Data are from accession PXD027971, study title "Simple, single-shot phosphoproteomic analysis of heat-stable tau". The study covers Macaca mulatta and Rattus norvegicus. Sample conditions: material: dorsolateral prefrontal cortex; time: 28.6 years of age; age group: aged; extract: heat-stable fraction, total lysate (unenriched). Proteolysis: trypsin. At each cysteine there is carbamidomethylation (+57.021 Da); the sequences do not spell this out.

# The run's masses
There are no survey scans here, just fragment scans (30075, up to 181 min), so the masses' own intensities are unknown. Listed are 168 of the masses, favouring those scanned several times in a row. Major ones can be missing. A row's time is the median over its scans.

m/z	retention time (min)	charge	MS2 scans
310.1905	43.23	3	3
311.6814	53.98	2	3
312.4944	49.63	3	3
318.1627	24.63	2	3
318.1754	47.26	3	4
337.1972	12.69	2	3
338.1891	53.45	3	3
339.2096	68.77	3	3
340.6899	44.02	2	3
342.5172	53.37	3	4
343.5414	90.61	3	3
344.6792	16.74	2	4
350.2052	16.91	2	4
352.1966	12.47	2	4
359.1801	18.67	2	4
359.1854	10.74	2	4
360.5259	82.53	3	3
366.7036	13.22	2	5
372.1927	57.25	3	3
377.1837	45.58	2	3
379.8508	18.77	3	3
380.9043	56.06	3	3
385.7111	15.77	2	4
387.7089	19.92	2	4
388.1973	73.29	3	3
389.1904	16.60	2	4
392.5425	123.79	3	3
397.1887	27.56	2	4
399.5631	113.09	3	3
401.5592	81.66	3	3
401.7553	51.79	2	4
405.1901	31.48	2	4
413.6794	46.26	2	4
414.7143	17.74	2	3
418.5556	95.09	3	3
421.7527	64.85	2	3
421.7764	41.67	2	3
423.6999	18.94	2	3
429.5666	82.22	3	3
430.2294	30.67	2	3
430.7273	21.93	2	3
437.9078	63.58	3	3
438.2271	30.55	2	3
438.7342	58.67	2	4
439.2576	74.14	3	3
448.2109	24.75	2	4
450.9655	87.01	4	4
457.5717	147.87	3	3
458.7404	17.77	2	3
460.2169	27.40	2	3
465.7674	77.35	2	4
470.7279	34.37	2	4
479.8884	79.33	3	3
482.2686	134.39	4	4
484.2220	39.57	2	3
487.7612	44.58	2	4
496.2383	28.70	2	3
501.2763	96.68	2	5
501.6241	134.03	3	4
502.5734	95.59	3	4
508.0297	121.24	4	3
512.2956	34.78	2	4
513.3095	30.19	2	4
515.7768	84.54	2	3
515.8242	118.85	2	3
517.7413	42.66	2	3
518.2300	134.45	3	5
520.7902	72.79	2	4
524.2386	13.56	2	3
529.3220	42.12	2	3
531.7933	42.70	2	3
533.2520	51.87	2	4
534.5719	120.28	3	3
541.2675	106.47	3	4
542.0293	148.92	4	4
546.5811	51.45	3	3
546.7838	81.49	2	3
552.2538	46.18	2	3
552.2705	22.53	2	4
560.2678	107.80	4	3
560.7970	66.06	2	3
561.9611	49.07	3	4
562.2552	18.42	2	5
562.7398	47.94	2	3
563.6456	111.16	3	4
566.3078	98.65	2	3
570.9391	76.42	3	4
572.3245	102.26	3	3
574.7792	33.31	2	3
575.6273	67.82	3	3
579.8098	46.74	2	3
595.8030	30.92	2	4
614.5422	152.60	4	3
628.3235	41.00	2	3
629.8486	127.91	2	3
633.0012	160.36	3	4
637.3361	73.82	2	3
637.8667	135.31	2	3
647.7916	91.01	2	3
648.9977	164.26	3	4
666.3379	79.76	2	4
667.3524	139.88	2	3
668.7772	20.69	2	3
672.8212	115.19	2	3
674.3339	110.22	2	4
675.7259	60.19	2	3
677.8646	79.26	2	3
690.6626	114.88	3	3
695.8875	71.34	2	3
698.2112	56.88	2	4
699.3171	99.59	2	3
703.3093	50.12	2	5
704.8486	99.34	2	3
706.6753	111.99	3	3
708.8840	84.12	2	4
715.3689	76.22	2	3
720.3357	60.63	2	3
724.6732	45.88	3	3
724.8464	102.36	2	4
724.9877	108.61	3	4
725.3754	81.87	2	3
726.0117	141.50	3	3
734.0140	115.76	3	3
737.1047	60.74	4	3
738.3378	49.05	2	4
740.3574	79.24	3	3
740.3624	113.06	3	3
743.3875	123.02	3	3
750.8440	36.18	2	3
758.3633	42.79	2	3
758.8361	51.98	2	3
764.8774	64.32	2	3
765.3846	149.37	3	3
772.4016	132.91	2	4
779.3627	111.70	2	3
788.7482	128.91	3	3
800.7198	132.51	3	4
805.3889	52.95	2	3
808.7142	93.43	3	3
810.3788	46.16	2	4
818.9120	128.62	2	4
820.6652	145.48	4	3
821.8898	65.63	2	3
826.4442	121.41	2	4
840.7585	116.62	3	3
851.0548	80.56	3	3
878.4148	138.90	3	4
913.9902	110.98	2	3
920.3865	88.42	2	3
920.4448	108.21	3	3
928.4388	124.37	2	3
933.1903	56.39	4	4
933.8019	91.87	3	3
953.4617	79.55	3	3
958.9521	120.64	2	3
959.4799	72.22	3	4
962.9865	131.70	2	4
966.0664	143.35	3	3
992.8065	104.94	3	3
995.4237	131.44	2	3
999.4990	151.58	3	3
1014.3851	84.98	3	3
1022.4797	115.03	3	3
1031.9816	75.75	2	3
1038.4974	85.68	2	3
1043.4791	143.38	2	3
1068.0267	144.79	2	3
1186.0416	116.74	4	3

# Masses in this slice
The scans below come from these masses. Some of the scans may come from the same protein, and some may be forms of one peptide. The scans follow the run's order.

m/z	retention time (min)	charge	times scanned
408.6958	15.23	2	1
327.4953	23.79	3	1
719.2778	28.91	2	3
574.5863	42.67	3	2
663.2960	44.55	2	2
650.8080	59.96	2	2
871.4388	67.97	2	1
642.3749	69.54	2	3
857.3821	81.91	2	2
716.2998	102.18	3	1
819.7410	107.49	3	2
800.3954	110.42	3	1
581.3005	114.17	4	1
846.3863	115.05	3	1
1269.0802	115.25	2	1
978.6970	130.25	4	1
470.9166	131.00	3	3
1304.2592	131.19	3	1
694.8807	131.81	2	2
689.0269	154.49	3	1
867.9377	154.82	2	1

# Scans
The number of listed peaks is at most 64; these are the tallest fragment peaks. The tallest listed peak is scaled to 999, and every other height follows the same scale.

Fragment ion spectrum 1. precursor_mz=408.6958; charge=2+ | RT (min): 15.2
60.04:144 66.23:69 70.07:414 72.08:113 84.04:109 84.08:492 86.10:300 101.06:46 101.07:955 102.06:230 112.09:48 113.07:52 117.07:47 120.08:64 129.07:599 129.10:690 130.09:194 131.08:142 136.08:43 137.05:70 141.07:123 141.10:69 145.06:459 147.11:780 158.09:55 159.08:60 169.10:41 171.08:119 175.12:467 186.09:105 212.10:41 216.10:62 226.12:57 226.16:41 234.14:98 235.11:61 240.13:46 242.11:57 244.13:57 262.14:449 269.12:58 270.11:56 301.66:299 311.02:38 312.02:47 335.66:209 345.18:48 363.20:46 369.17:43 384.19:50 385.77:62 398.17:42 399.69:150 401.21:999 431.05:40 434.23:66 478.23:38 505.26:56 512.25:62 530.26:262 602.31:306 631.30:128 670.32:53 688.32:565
Putative peptide: GAGTEPER - confident
From: CRACD like (CRACDL, A0A1D5Q703)
Ion assignments: 70.07 = immonium P, 84.04 = immonium E-H2O, 101.07 = a2+, 102.06 = immonium E, 112.09 = immonium R-NH3, 129.07 = b2+, 131.08 = internal GT-CO, 141.07 = internal GT-H2O, 158.09 = a3+, 159.08 = internal GT, 175.12 = y1+, 186.09 = b3+, 269.12 = b4-H2O+, 335.66 = y6-H2O++, 384.19 = y3-NH3+, 398.17 = b5-H2O+, 399.69 = precursor-H2O++, 401.21 = y3+, 512.25 = y4-H2O+, 530.26 = y4+, 631.30 = y5+, 670.32 = y6-H2O+, 688.32 = y6+
Probably mixed in: SGAPAAESK, charge 2, m/z 409.21; its peaks: 145.06 = b2+, 147.11 = y1+, 216.10 = b3+, 234.14 = y2+, 434.23 = y4+, 505.26 = y5+, 602.31 = y6+

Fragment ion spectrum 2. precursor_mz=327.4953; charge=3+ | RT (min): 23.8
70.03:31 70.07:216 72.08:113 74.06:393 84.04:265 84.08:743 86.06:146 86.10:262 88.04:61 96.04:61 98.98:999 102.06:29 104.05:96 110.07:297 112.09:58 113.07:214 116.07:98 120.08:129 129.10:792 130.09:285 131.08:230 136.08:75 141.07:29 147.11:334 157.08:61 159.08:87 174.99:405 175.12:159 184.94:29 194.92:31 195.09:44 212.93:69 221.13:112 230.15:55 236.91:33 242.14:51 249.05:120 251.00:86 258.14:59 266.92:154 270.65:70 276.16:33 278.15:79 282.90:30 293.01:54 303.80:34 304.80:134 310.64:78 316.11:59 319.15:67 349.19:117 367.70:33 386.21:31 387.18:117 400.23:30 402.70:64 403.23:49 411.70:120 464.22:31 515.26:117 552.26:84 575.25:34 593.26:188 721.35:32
Putative peptide: GTTKEDAMK - confident
From: Acyl-CoA-binding protein (DBI, A0A1D5QGH2)
Ion assignments: 74.06 = y1++, 84.04 = immonium E-H2O, 84.08 = immonium K-NH3, 88.04 = immonium D, 102.06 = immonium E, 104.05 = immonium M, 129.10 = y1-H2O+, 130.09 = y1-NH3+, 131.08 = a2+, 141.07 = b2-H2O+, 147.11 = y1+, 159.08 = b2+, 278.15 = y2+, 316.11 = internal EDA, 349.19 = y3+, 402.70 = y7-H2O++, 411.70 = y7++, 464.22 = y4+, 575.25 = y5-H2O+, 593.26 = y5+, 721.35 = y6+

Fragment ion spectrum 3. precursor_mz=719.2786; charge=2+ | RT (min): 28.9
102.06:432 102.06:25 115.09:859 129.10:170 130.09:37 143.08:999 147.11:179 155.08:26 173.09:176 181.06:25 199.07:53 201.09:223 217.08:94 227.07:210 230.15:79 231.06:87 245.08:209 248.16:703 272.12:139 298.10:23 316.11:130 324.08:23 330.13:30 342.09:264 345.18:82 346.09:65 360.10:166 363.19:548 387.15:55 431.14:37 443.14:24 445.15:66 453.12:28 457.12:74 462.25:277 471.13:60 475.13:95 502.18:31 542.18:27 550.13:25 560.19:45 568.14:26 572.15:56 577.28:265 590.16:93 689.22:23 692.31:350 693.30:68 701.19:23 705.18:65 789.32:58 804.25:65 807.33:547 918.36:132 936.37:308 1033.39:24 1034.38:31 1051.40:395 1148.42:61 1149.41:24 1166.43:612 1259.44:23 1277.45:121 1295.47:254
Putative peptide: AAEDDEDDDVDTK - confident
From: Prothymosin alpha (PTMA, F7GZS2)
Ion assignments: 102.06 = immonium E, 115.09 = a2+, 129.10 = y1-H2O+, 130.09 = y1-NH3+, 143.08 = b2+, 147.11 = y1+, 173.09 = internal AE-CO, 199.07 = internal DT-H2O, 201.09 = internal AE, 217.08 = internal DT, 227.07 = internal ED-H2O, 230.15 = y2-H2O+, 231.06 = internal DD, 245.08 = internal ED, 248.16 = y2+, 272.12 = b3+, 298.10 = internal AED-H2O, 316.11 = internal AED, 330.13 = internal DDV, 342.09 = internal EDD-H2O, 345.18 = y3-H2O+, 346.09 = internal DDD, 360.10 = internal EDD, 363.19 = y3+, 387.15 = b4+, 431.14 = internal AEDD, 445.15 = internal DDDV, 462.25 = y4+, 475.13 = internal DDED, 502.18 = b5+, 577.28 = y5+, 692.31 = y6+, 789.32 = y7-H2O+, 807.33 = y7+, 918.36 = y8-H2O+, 936.37 = y8+, 1033.39 = y9-H2O+, 1034.38 = y9-NH3+, 1051.40 = y9+, 1148.42 = y10-H2O+, 1149.41 = y10-NH3+, 1166.43 = y10+, 1277.45 = y11-H2O+, 1295.47 = y11+

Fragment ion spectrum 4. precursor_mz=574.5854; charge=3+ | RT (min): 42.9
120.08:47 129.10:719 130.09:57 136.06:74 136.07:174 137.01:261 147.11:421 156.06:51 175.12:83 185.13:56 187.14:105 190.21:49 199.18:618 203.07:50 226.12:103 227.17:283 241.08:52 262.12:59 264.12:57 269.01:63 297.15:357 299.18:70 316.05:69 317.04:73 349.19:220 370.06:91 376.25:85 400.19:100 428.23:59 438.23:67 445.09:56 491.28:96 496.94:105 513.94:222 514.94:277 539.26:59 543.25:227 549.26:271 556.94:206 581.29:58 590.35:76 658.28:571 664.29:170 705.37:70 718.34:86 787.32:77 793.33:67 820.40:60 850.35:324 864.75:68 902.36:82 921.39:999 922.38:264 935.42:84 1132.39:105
Putative peptide: RAAEDDEDDDVDTKK - confident
From: Prothymosin alpha (PTMA, F7GZS2)
Ion assignments: 129.10 = y1-H2O+, 130.09 = y1-NH3+, 147.11 = y1+, 299.18 = b3+, 376.25 = y3+, 428.23 = b4+, 491.28 = y4+, 543.25 = b5+, 590.35 = y5+, 658.28 = b6+, 705.37 = y6+, 787.32 = b7+, 820.40 = y7+, 902.36 = b8+, 935.42 = y8+, 1132.39 = b10+

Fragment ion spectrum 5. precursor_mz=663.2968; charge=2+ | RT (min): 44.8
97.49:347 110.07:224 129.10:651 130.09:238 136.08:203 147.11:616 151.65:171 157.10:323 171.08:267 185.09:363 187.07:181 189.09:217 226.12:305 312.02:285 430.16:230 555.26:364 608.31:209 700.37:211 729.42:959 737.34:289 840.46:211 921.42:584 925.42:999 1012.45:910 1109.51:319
Putative peptide: ESPSSTESSTWK - confident
From: CRACD like (CRACDL, A0A1D5Q703)
Ion assignments: 129.10 = y1-H2O+, 130.09 = y1-NH3+, 147.11 = y1+, 157.10 = internal SP-CO, 185.09 = internal SP, 189.09 = a2+, 555.26 = y10++, 608.31 = y5+, 737.34 = y6+, 925.42 = y8+, 1012.45 = y9+, 1109.51 = y10+

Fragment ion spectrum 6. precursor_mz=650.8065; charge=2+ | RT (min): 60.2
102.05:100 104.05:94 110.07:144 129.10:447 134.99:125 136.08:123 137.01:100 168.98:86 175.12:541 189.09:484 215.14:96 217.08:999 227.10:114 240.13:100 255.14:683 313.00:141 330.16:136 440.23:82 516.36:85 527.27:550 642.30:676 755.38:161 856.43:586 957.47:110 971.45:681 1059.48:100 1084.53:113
Putative peptide: SELDTIDSQHR - fairly confident
From: Amino acid transporter (SLC1A2, F6QBZ7)
Ion assignments: 102.05 = immonium E, 110.07 = immonium H, 175.12 = y1+, 189.09 = a2+, 215.14 = internal TI, 217.08 = b2+, 330.16 = b3+, 440.23 = y3+, 527.27 = y4+, 642.30 = y5+, 755.38 = y6+, 856.43 = y7+, 971.45 = y8+, 1084.53 = y9+

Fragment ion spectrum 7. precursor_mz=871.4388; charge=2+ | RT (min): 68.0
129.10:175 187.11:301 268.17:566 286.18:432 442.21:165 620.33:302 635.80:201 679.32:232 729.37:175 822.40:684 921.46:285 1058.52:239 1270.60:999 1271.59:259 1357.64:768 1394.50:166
Putative peptide: VSVVSPDHVSDSTVSAR - confident
From: CRACD like (CRACDL, A0A1D5Q703)
Ion assignments: 187.11 = b2+, 268.17 = b3-H2O+, 286.18 = b3+, 620.33 = y6+, 635.80 = y12++, 679.32 = y13++, 822.40 = y8+, 921.46 = y9+, 1058.52 = y10+, 1270.60 = y12+, 1357.64 = y13+

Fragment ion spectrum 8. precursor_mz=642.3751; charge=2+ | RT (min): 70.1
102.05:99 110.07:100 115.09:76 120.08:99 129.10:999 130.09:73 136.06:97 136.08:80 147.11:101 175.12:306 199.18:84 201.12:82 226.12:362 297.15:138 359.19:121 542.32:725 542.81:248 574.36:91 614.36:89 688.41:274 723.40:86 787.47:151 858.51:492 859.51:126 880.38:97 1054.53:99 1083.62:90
Putative peptide: LSPQAVNSIAKR - confident
From: Sorcin (SRI, F7GSM8)
Ion assignments: 175.12 = y1+, 201.12 = b2+, 226.12 = internal PQ, 297.15 = internal PQA, 542.32 = y10++, 574.36 = y5+, 688.41 = y6+, 787.47 = y7+, 858.51 = y8+, 1083.62 = y10+

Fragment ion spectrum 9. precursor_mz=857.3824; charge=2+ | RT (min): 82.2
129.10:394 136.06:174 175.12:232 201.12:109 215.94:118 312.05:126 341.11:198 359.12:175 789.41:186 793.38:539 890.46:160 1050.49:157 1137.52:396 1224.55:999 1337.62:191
Putative peptide: DSSSLSSCTSGVLEER - fairly confident
From: CDC42 effector protein 4 (CDC42EP4, F7F354)
Ion assignments: 175.12 = y1+, 201.12 = internal SL, 359.12 = b4-H2O+, 789.41 = y7+, 890.46 = y8+, 1050.49 = y9+, 1137.52 = y10+, 1224.55 = y11+, 1337.62 = y12+

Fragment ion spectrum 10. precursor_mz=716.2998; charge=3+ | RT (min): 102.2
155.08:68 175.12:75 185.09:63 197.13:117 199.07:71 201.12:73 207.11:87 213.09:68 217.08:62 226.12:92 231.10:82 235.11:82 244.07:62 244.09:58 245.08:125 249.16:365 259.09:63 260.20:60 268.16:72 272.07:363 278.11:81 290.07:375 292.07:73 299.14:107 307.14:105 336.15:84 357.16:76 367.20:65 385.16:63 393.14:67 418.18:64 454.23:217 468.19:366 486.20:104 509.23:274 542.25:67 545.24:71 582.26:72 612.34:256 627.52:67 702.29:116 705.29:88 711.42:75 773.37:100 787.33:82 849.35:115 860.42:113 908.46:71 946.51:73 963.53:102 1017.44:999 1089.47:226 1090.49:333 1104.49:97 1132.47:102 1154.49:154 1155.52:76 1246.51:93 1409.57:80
Putative peptide: ECLTAYYNDPAFHEECK - fairly confident
From: COX assembly mitochondrial protein (CMC1, H9FQG0)
Ion assignments: 272.07 = b2-H2O+, 307.14 = y2+, 336.15 = internal TAY, 385.16 = b3-H2O+, 393.14 = internal YND, 418.18 = y3-H2O+, 486.20 = b4-H2O+, 509.23 = y8++, 702.29 = y5+, 705.29 = y11++, 849.35 = y6+, 1017.44 = y8+, 1132.47 = y9+, 1246.51 = y10+, 1409.57 = y11+

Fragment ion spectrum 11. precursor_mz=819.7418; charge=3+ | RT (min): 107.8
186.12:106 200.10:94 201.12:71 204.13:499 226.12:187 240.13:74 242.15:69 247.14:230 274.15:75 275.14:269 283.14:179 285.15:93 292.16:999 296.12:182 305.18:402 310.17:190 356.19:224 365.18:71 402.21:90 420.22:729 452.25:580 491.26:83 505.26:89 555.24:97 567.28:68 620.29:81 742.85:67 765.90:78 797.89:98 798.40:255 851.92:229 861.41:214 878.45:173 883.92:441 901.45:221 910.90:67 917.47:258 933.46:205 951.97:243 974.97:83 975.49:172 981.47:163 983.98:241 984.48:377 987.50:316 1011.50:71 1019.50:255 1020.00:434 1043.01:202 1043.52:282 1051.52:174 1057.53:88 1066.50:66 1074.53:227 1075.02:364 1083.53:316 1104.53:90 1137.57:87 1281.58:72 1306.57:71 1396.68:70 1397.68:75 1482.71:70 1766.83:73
Putative peptide: YKQATVGDINTERPGM[Oxidation]LDFTGK - confident
From: Acyl-CoA-binding protein (DBI, A0A1D5QGH2)
Ion assignments: 186.12 = y2-H2O+, 200.10 = internal QA, 201.12 = internal TV, 204.13 = y2+, 274.15 = b2-H2O+, 275.14 = b2-NH3+, 292.16 = b2+, 305.18 = y3+, 402.21 = b3-H2O+, 420.22 = b3+, 452.25 = y4+, 491.26 = b4+, 567.28 = y5+, 765.90 = y14-CH4SO++, 797.89 = y14++, 798.40 = precursor-CH4SO+++, 851.92 = y16-CH4SO++, 883.92 = y16++, 917.47 = y9-CH4SO+, 933.46 = y17++, 951.97 = y18-CH4SO++, 974.97 = y18-H2O++, 981.47 = y9+, 983.98 = y18++, 984.48 = y18++ M+1, 987.50 = y19-CH4SO++, 1019.50 = y19++, 1020.00 = y19++ M+1, 1051.52 = y20-CH4SO++, 1075.02 = y20-NH3++, 1083.53 = y20++, 1137.57 = y10+, 1766.83 = y16+

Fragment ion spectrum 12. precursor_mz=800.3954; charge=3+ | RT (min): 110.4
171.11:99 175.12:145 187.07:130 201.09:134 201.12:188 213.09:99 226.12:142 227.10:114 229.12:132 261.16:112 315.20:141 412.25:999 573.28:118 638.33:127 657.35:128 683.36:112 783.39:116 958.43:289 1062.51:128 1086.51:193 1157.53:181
Putative peptide: EVTEAATVVAAAEAGAGEDASSPPAK - fairly confident
From: Synaptic vesicle membrane protein VAT-1 homolog (VAT1, Q3I1S1)
Ion assignments: 171.11 = internal VA, 187.07 = internal GE, 201.09 = internal EA, 201.12 = a2+, 229.12 = b2+, 315.20 = y3+, 412.25 = y4+, 657.35 = y7+, 783.39 = b8-H2O+, 958.43 = y10+, 1086.51 = y12+, 1157.53 = y13+

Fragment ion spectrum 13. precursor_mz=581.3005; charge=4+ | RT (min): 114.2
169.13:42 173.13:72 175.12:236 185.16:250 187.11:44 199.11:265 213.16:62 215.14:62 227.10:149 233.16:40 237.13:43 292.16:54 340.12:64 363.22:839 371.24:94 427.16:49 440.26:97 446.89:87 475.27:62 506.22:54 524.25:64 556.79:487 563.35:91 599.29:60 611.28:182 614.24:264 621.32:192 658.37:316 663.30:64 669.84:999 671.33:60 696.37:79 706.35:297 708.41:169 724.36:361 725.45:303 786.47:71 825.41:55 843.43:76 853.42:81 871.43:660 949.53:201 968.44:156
Putative peptide: ALSHDSIFIPESGQDPTRPVR - confident
From: CRACD like (CRACDL, A0A1D5Q703)
Ion assignments: 175.12 = y1+, 199.11 = internal PT, 227.10 = internal PE, 340.12 = internal SHD, 363.22 = y6++, 371.24 = y3+, 427.16 = internal SHDS, 446.89 = y12+++, 524.25 = b5+, 556.79 = y10++, 611.28 = b6+, 614.24 = internal PESGQD, 621.32 = y11++, 669.84 = y12++, 696.37 = a7+, 706.35 = b7-H2O+, 708.41 = y6-NH3+, 724.36 = b7+, 843.43 = a8+, 853.42 = b8-H2O+, 871.43 = b8+

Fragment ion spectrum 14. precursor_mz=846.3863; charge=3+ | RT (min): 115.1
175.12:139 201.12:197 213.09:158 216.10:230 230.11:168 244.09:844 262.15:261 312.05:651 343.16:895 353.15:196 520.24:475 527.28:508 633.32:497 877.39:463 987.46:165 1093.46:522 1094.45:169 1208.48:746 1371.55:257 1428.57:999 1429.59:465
Putative peptide: NEVIAIESGPVGYDSEDELEESR - confident
From: CRACD like (CRACDL, A0A1D5Q703)
Ion assignments: 175.12 = y1+, 216.10 = a2+, 244.09 = b2+, 262.15 = y2+, 343.16 = b3+, 520.24 = y4+, 527.28 = b5+, 633.32 = y5+, 877.39 = y7+, 1093.46 = y9+, 1208.48 = y10+, 1371.55 = y11+, 1428.57 = y12+

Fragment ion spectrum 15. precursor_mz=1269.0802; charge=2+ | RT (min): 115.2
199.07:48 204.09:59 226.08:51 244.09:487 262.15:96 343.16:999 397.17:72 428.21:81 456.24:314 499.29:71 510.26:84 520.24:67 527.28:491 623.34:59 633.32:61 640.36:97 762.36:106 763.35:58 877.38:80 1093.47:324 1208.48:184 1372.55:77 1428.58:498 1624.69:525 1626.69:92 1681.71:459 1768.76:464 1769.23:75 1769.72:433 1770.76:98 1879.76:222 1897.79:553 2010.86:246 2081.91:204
The same neutral mass as scan 14, in a different charge state and at about the same time. Recurring here: that scan's b5+, y2+, y4+, y5+, y7+, y9+, y10+ and y12+.
Putative peptide: NEVIAIESGPVGYDSEDELEESR - confident
From: CRACD like (CRACDL, A0A1D5Q703)
Ion assignments: 226.08 = b2-H2O+, 244.09 = b2+, 262.15 = y2+, 343.16 = b3+, 456.24 = b4+, 499.29 = a5+, 510.26 = b5-NH3+, 520.24 = y4+, 527.28 = b5+, 623.34 = b6-NH3+, 633.32 = y5+, 640.36 = b6+, 762.36 = y6+, 877.38 = y7+, 1093.47 = y9+, 1208.48 = y10+, 1428.58 = y12+, 1624.69 = y14+, 1681.71 = y15+, 1768.76 = y16+, 1879.76 = y17-H2O+, 1897.79 = y17+, 2010.86 = y18+, 2081.91 = y19+

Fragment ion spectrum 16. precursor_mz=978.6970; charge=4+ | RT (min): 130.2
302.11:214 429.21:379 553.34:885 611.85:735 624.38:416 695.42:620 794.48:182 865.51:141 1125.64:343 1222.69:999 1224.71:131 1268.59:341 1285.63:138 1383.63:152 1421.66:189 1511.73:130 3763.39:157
Putative peptide: EEWDPEEEEGGYHGDEGATGTITQAPPYAVAAPPLAR at M+1 - tentative
From: CDC42 effector protein 4 (CDC42EP4, F7F354), if the peptide is right
Ion assignments: 302.11 = internal WD, 429.21 = internal APPY, 553.34 = y5+, 611.85 = y12++, 624.38 = y6+, 695.42 = y7+, 794.48 = y8+, 865.51 = y9+, 1125.64 = y11+, 1222.69 = y12+

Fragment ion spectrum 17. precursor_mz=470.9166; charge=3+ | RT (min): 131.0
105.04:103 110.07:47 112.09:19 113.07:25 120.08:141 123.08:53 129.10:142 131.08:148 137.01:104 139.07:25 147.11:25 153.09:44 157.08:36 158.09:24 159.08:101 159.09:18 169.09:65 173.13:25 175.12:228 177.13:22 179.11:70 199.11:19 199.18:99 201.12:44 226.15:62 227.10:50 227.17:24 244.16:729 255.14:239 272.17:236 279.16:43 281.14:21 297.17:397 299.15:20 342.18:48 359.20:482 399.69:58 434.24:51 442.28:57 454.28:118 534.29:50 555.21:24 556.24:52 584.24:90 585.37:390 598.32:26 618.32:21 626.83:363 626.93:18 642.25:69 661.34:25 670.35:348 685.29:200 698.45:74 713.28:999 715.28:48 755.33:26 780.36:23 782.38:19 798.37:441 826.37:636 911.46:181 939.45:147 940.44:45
Putative peptide: ASGQAFELILSPR with a sodium ion in place of a proton (+21.982 Da) (unlocalised) - fairly confident
From: Stathmin (EGK_00403, G7MHQ3)
Ion assignments: 112.09 = immonium R-NH3, 120.08 = immonium F, 131.08 = a2+, 158.09 = y1-NH3+, 159.08 = b2+, 173.13 = internal LS-CO, 175.12 = y1+, 199.18 = internal LI-CO, 201.12 = internal LS, 227.17 = internal LI, 255.14 = y2-NH3+, 272.17 = y2+, 342.18 = y3-NH3+, 359.20 = y3+, 454.28 = y4-H2O+, 534.29 = y9++, 585.37 = y5+, 618.32 = y11-NH3++, 626.83 = y11++, 661.34 = y12-H2O++, 670.35 = y12++, 685.29 = a7+, 698.45 = y6+, 713.28 = b7+, 798.37 = a8+, 826.37 = b8+, 911.46 = a9+, 939.45 = b9+

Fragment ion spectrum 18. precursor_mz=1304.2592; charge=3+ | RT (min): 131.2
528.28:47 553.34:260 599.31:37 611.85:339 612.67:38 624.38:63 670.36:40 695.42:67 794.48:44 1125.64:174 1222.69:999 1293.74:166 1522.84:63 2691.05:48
Putative peptide: EEWDPEEEEGGYHGDEGATGTITQAPPYAVAAPPLAR - tentative
From: CDC42 effector protein 4 (CDC42EP4, F7F354), if the peptide is right
Ion assignments: 528.28 = internal PPYAV, 553.34 = y5+, 611.85 = y12++, 624.38 = y6+, 695.42 = y7+, 794.48 = y8+, 1125.64 = y11+, 1222.69 = y12+, 1293.74 = y13+, 1522.84 = y15+

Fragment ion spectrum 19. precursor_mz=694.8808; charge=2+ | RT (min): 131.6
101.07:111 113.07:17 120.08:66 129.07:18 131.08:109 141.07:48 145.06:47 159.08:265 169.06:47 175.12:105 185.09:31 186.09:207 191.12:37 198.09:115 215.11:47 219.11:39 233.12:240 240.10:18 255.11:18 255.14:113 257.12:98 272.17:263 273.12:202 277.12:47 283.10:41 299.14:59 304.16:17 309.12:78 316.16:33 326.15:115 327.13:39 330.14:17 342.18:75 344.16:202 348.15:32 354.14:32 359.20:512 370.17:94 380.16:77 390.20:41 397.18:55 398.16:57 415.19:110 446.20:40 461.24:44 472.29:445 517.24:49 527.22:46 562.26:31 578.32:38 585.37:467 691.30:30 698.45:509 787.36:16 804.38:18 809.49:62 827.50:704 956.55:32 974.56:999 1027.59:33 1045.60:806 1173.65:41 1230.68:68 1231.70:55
Against scan 17, this peptide measures about 21.98 Da lighter. Recurring here: that scan's b2+, y1+, y2+, y3+, y5+ and y6+. Shifted by that mass: scan 17's b7+ to 691.30, b8+ to 804.38.
Putative peptide: ASGQAFELILSPR - confident
From: Stathmin (EGK_00403, G7MHQ3)
Ion assignments: 101.07 = immonium Q, 120.08 = immonium F, 131.08 = a2+, 141.07 = b2-H2O+, 145.06 = internal SG, 159.08 = b2+, 175.12 = y1+, 185.09 = internal SP, 186.09 = internal GQ, 191.12 = internal AF-CO, 198.09 = b3-H2O+, 219.11 = internal AF, 255.11 = internal SGQ-H2O, 255.14 = y2-NH3+, 257.12 = internal GQA, 272.17 = y2+, 273.12 = internal SGQ, 277.12 = internal FE, 316.16 = a4+, 326.15 = b4-H2O+, 327.13 = b4-NH3+, 330.14 = internal AFE-H2O, 342.18 = y3-NH3+, 344.16 = b4+, 348.15 = internal AFE, 359.20 = y3+, 390.20 = internal FEL, 397.18 = b5-H2O+, 398.16 = b5-NH3+, 415.19 = b5+, 461.24 = internal AFEL, 472.29 = y4+, 562.26 = b6+, 578.32 = y10-H2O++, 585.37 = y5+, 691.30 = b7+, 698.45 = y6+, 787.36 = b8-NH3+, 804.38 = b8+, 809.49 = y7-H2O+, 827.50 = y7+, 956.55 = y8-H2O+, 974.56 = y8+, 1027.59 = y9-H2O+, 1045.60 = y9+, 1173.65 = y10+, 1230.68 = y11+

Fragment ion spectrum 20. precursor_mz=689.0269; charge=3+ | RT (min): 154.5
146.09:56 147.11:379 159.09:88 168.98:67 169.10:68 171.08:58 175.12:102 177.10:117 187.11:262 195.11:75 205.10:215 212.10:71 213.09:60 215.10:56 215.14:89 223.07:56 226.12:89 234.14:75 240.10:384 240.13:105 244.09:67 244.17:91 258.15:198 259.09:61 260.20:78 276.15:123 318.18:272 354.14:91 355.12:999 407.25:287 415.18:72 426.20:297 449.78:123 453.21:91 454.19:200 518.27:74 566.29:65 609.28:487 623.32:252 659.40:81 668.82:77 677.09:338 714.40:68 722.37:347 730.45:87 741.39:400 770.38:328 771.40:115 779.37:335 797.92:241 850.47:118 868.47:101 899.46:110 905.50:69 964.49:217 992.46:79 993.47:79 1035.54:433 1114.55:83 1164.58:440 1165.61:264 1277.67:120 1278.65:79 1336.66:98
Putative peptide: QQDVLGFLEANKIGFEEK - confident
From: SH3 domain-binding glutamic acid-rich-like protein (SH3BGRL, G7NS79)
Ion assignments: 147.11 = y1+, 177.10 = internal GF-CO, 187.11 = internal DV-CO, 205.10 = internal GF, 215.10 = internal DV, 240.10 = b2-NH3+, 244.09 = internal QD, 258.15 = y2-H2O+, 259.09 = internal EE, 276.15 = y2+, 318.18 = internal LGF, 354.14 = b3-H2O+, 355.12 = b3-NH3+, 453.21 = b4-H2O+, 454.19 = b4-NH3+, 518.27 = y9++, 566.29 = b5-H2O+, 609.28 = y5+, 623.32 = b6-H2O+, 722.37 = y6+, 741.39 = y13++, 770.38 = b7-H2O+, 797.92 = y14++, 850.47 = y7+, 964.49 = y8+, 1035.54 = y9+, 1164.58 = y10+, 1277.67 = y11+

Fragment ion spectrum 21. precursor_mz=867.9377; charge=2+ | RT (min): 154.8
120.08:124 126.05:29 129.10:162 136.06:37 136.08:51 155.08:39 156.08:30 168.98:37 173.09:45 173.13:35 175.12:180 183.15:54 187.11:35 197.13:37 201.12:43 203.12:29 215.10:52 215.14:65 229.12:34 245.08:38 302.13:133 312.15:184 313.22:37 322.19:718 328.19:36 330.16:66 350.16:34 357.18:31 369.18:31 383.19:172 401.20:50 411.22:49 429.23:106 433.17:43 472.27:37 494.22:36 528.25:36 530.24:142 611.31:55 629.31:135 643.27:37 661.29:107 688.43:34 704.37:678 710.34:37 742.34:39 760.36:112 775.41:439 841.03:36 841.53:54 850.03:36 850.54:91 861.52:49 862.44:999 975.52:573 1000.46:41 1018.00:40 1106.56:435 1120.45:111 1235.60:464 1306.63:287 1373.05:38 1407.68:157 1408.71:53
Putative peptide: VDLTAEMISAPLGDFR - confident
From: CDC42 effector protein 4 (CDC42EP4, F7F354)
Ion assignments: 120.08 = immonium F, 155.08 = internal TA-H2O, 173.09 = internal TA, 173.13 = internal IS-CO, 175.12 = y1+, 187.11 = a2+, 197.13 = internal LT-H2O, 201.12 = internal IS, 215.10 = b2+, 215.14 = internal LT, 229.12 = internal DL, 302.13 = internal TAE, 312.15 = internal DLT-H2O, 322.19 = y2+, 328.19 = b3+, 330.16 = internal DLT, 383.19 = internal PLGD, 401.20 = internal DLTA, 411.22 = b4-H2O+, 429.23 = b4+, 433.17 = internal TAEM, 629.31 = b6+, 704.37 = y6+, 742.34 = b7-H2O+, 760.36 = b7+, 775.41 = y7+, 862.44 = y8+, 975.52 = y9+, 1106.56 = y10+, 1235.60 = y11+, 1306.63 = y12+, 1407.68 = y13+

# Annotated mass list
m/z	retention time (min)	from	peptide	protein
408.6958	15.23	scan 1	GAGTEPER	CRACDL
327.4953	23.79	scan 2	GTTKEDAMK	DBI
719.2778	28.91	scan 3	AAEDDEDDDVDTK	PTMA
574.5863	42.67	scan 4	RAAEDDEDDDVDTKK	PTMA
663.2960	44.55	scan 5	ESPSSTESSTWK	CRACDL
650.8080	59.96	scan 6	SELDTIDSQHR	SLC1A2
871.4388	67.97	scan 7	VSVVSPDHVSDSTVSAR	CRACDL
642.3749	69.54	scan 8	LSPQAVNSIAKR	SRI
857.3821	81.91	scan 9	DSSSLSSCTSGVLEER	CDC42EP4
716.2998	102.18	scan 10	ECLTAYYNDPAFHEECK	CMC1
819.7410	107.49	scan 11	YKQATVGDINTERPGM[Oxidation]LDFTGK	DBI
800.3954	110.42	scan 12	EVTEAATVVAAAEAGAGEDASSPPAK	VAT1
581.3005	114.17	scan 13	ALSHDSIFIPESGQDPTRPVR	CRACDL
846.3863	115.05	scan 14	NEVIAIESGPVGYDSEDELEESR	CRACDL
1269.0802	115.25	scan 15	NEVIAIESGPVGYDSEDELEESR	CRACDL
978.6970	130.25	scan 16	EEWDPEEEEGGYHGDEGATGTITQAPPYAVAAPPLAR at M+1 (uncertain)	CDC42EP4, if the peptide is right
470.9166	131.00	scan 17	ASGQAFELILSPR + a sodium ion in place of a proton (+21.982 Da) (site open)	Stathmin (G7MHQ3)
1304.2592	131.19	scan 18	EEWDPEEEEGGYHGDEGATGTITQAPPYAVAAPPLAR (uncertain)	CDC42EP4, if the peptide is right
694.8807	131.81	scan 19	ASGQAFELILSPR	Stathmin (G7MHQ3)
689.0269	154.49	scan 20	QQDVLGFLEANKIGFEEK	SH3BGRL
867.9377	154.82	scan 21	VDLTAEMISAPLGDFR	CDC42EP4

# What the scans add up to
- Scans 1, 5, 7, 13, 14 and 15: 5 peptides of CRACD like (CRACDL, A0A1D5Q703). These scans cover residues 72-83, 89-111, 118-138, 209-225 and 507-514 of its 1055 residues.
- Scans 2 and 11: 2 peptides of Acyl-CoA-binding protein (DBI, A0A1D5QGH2). These scans cover residues 92-113 and 124-132 of its 147 residues.
- Scans 3 and 4: 2 peptides of Prothymosin alpha (PTMA, F7GZS2). These scans cover residues 90-104 of its 111 residues.
- Scans 9 and 21: 2 peptides of CDC42 effector protein 4 (CDC42EP4, F7F354). These scans cover residues 20-35 and 306-321 of its 356 residues. Scans 16 and 18 may belong here too.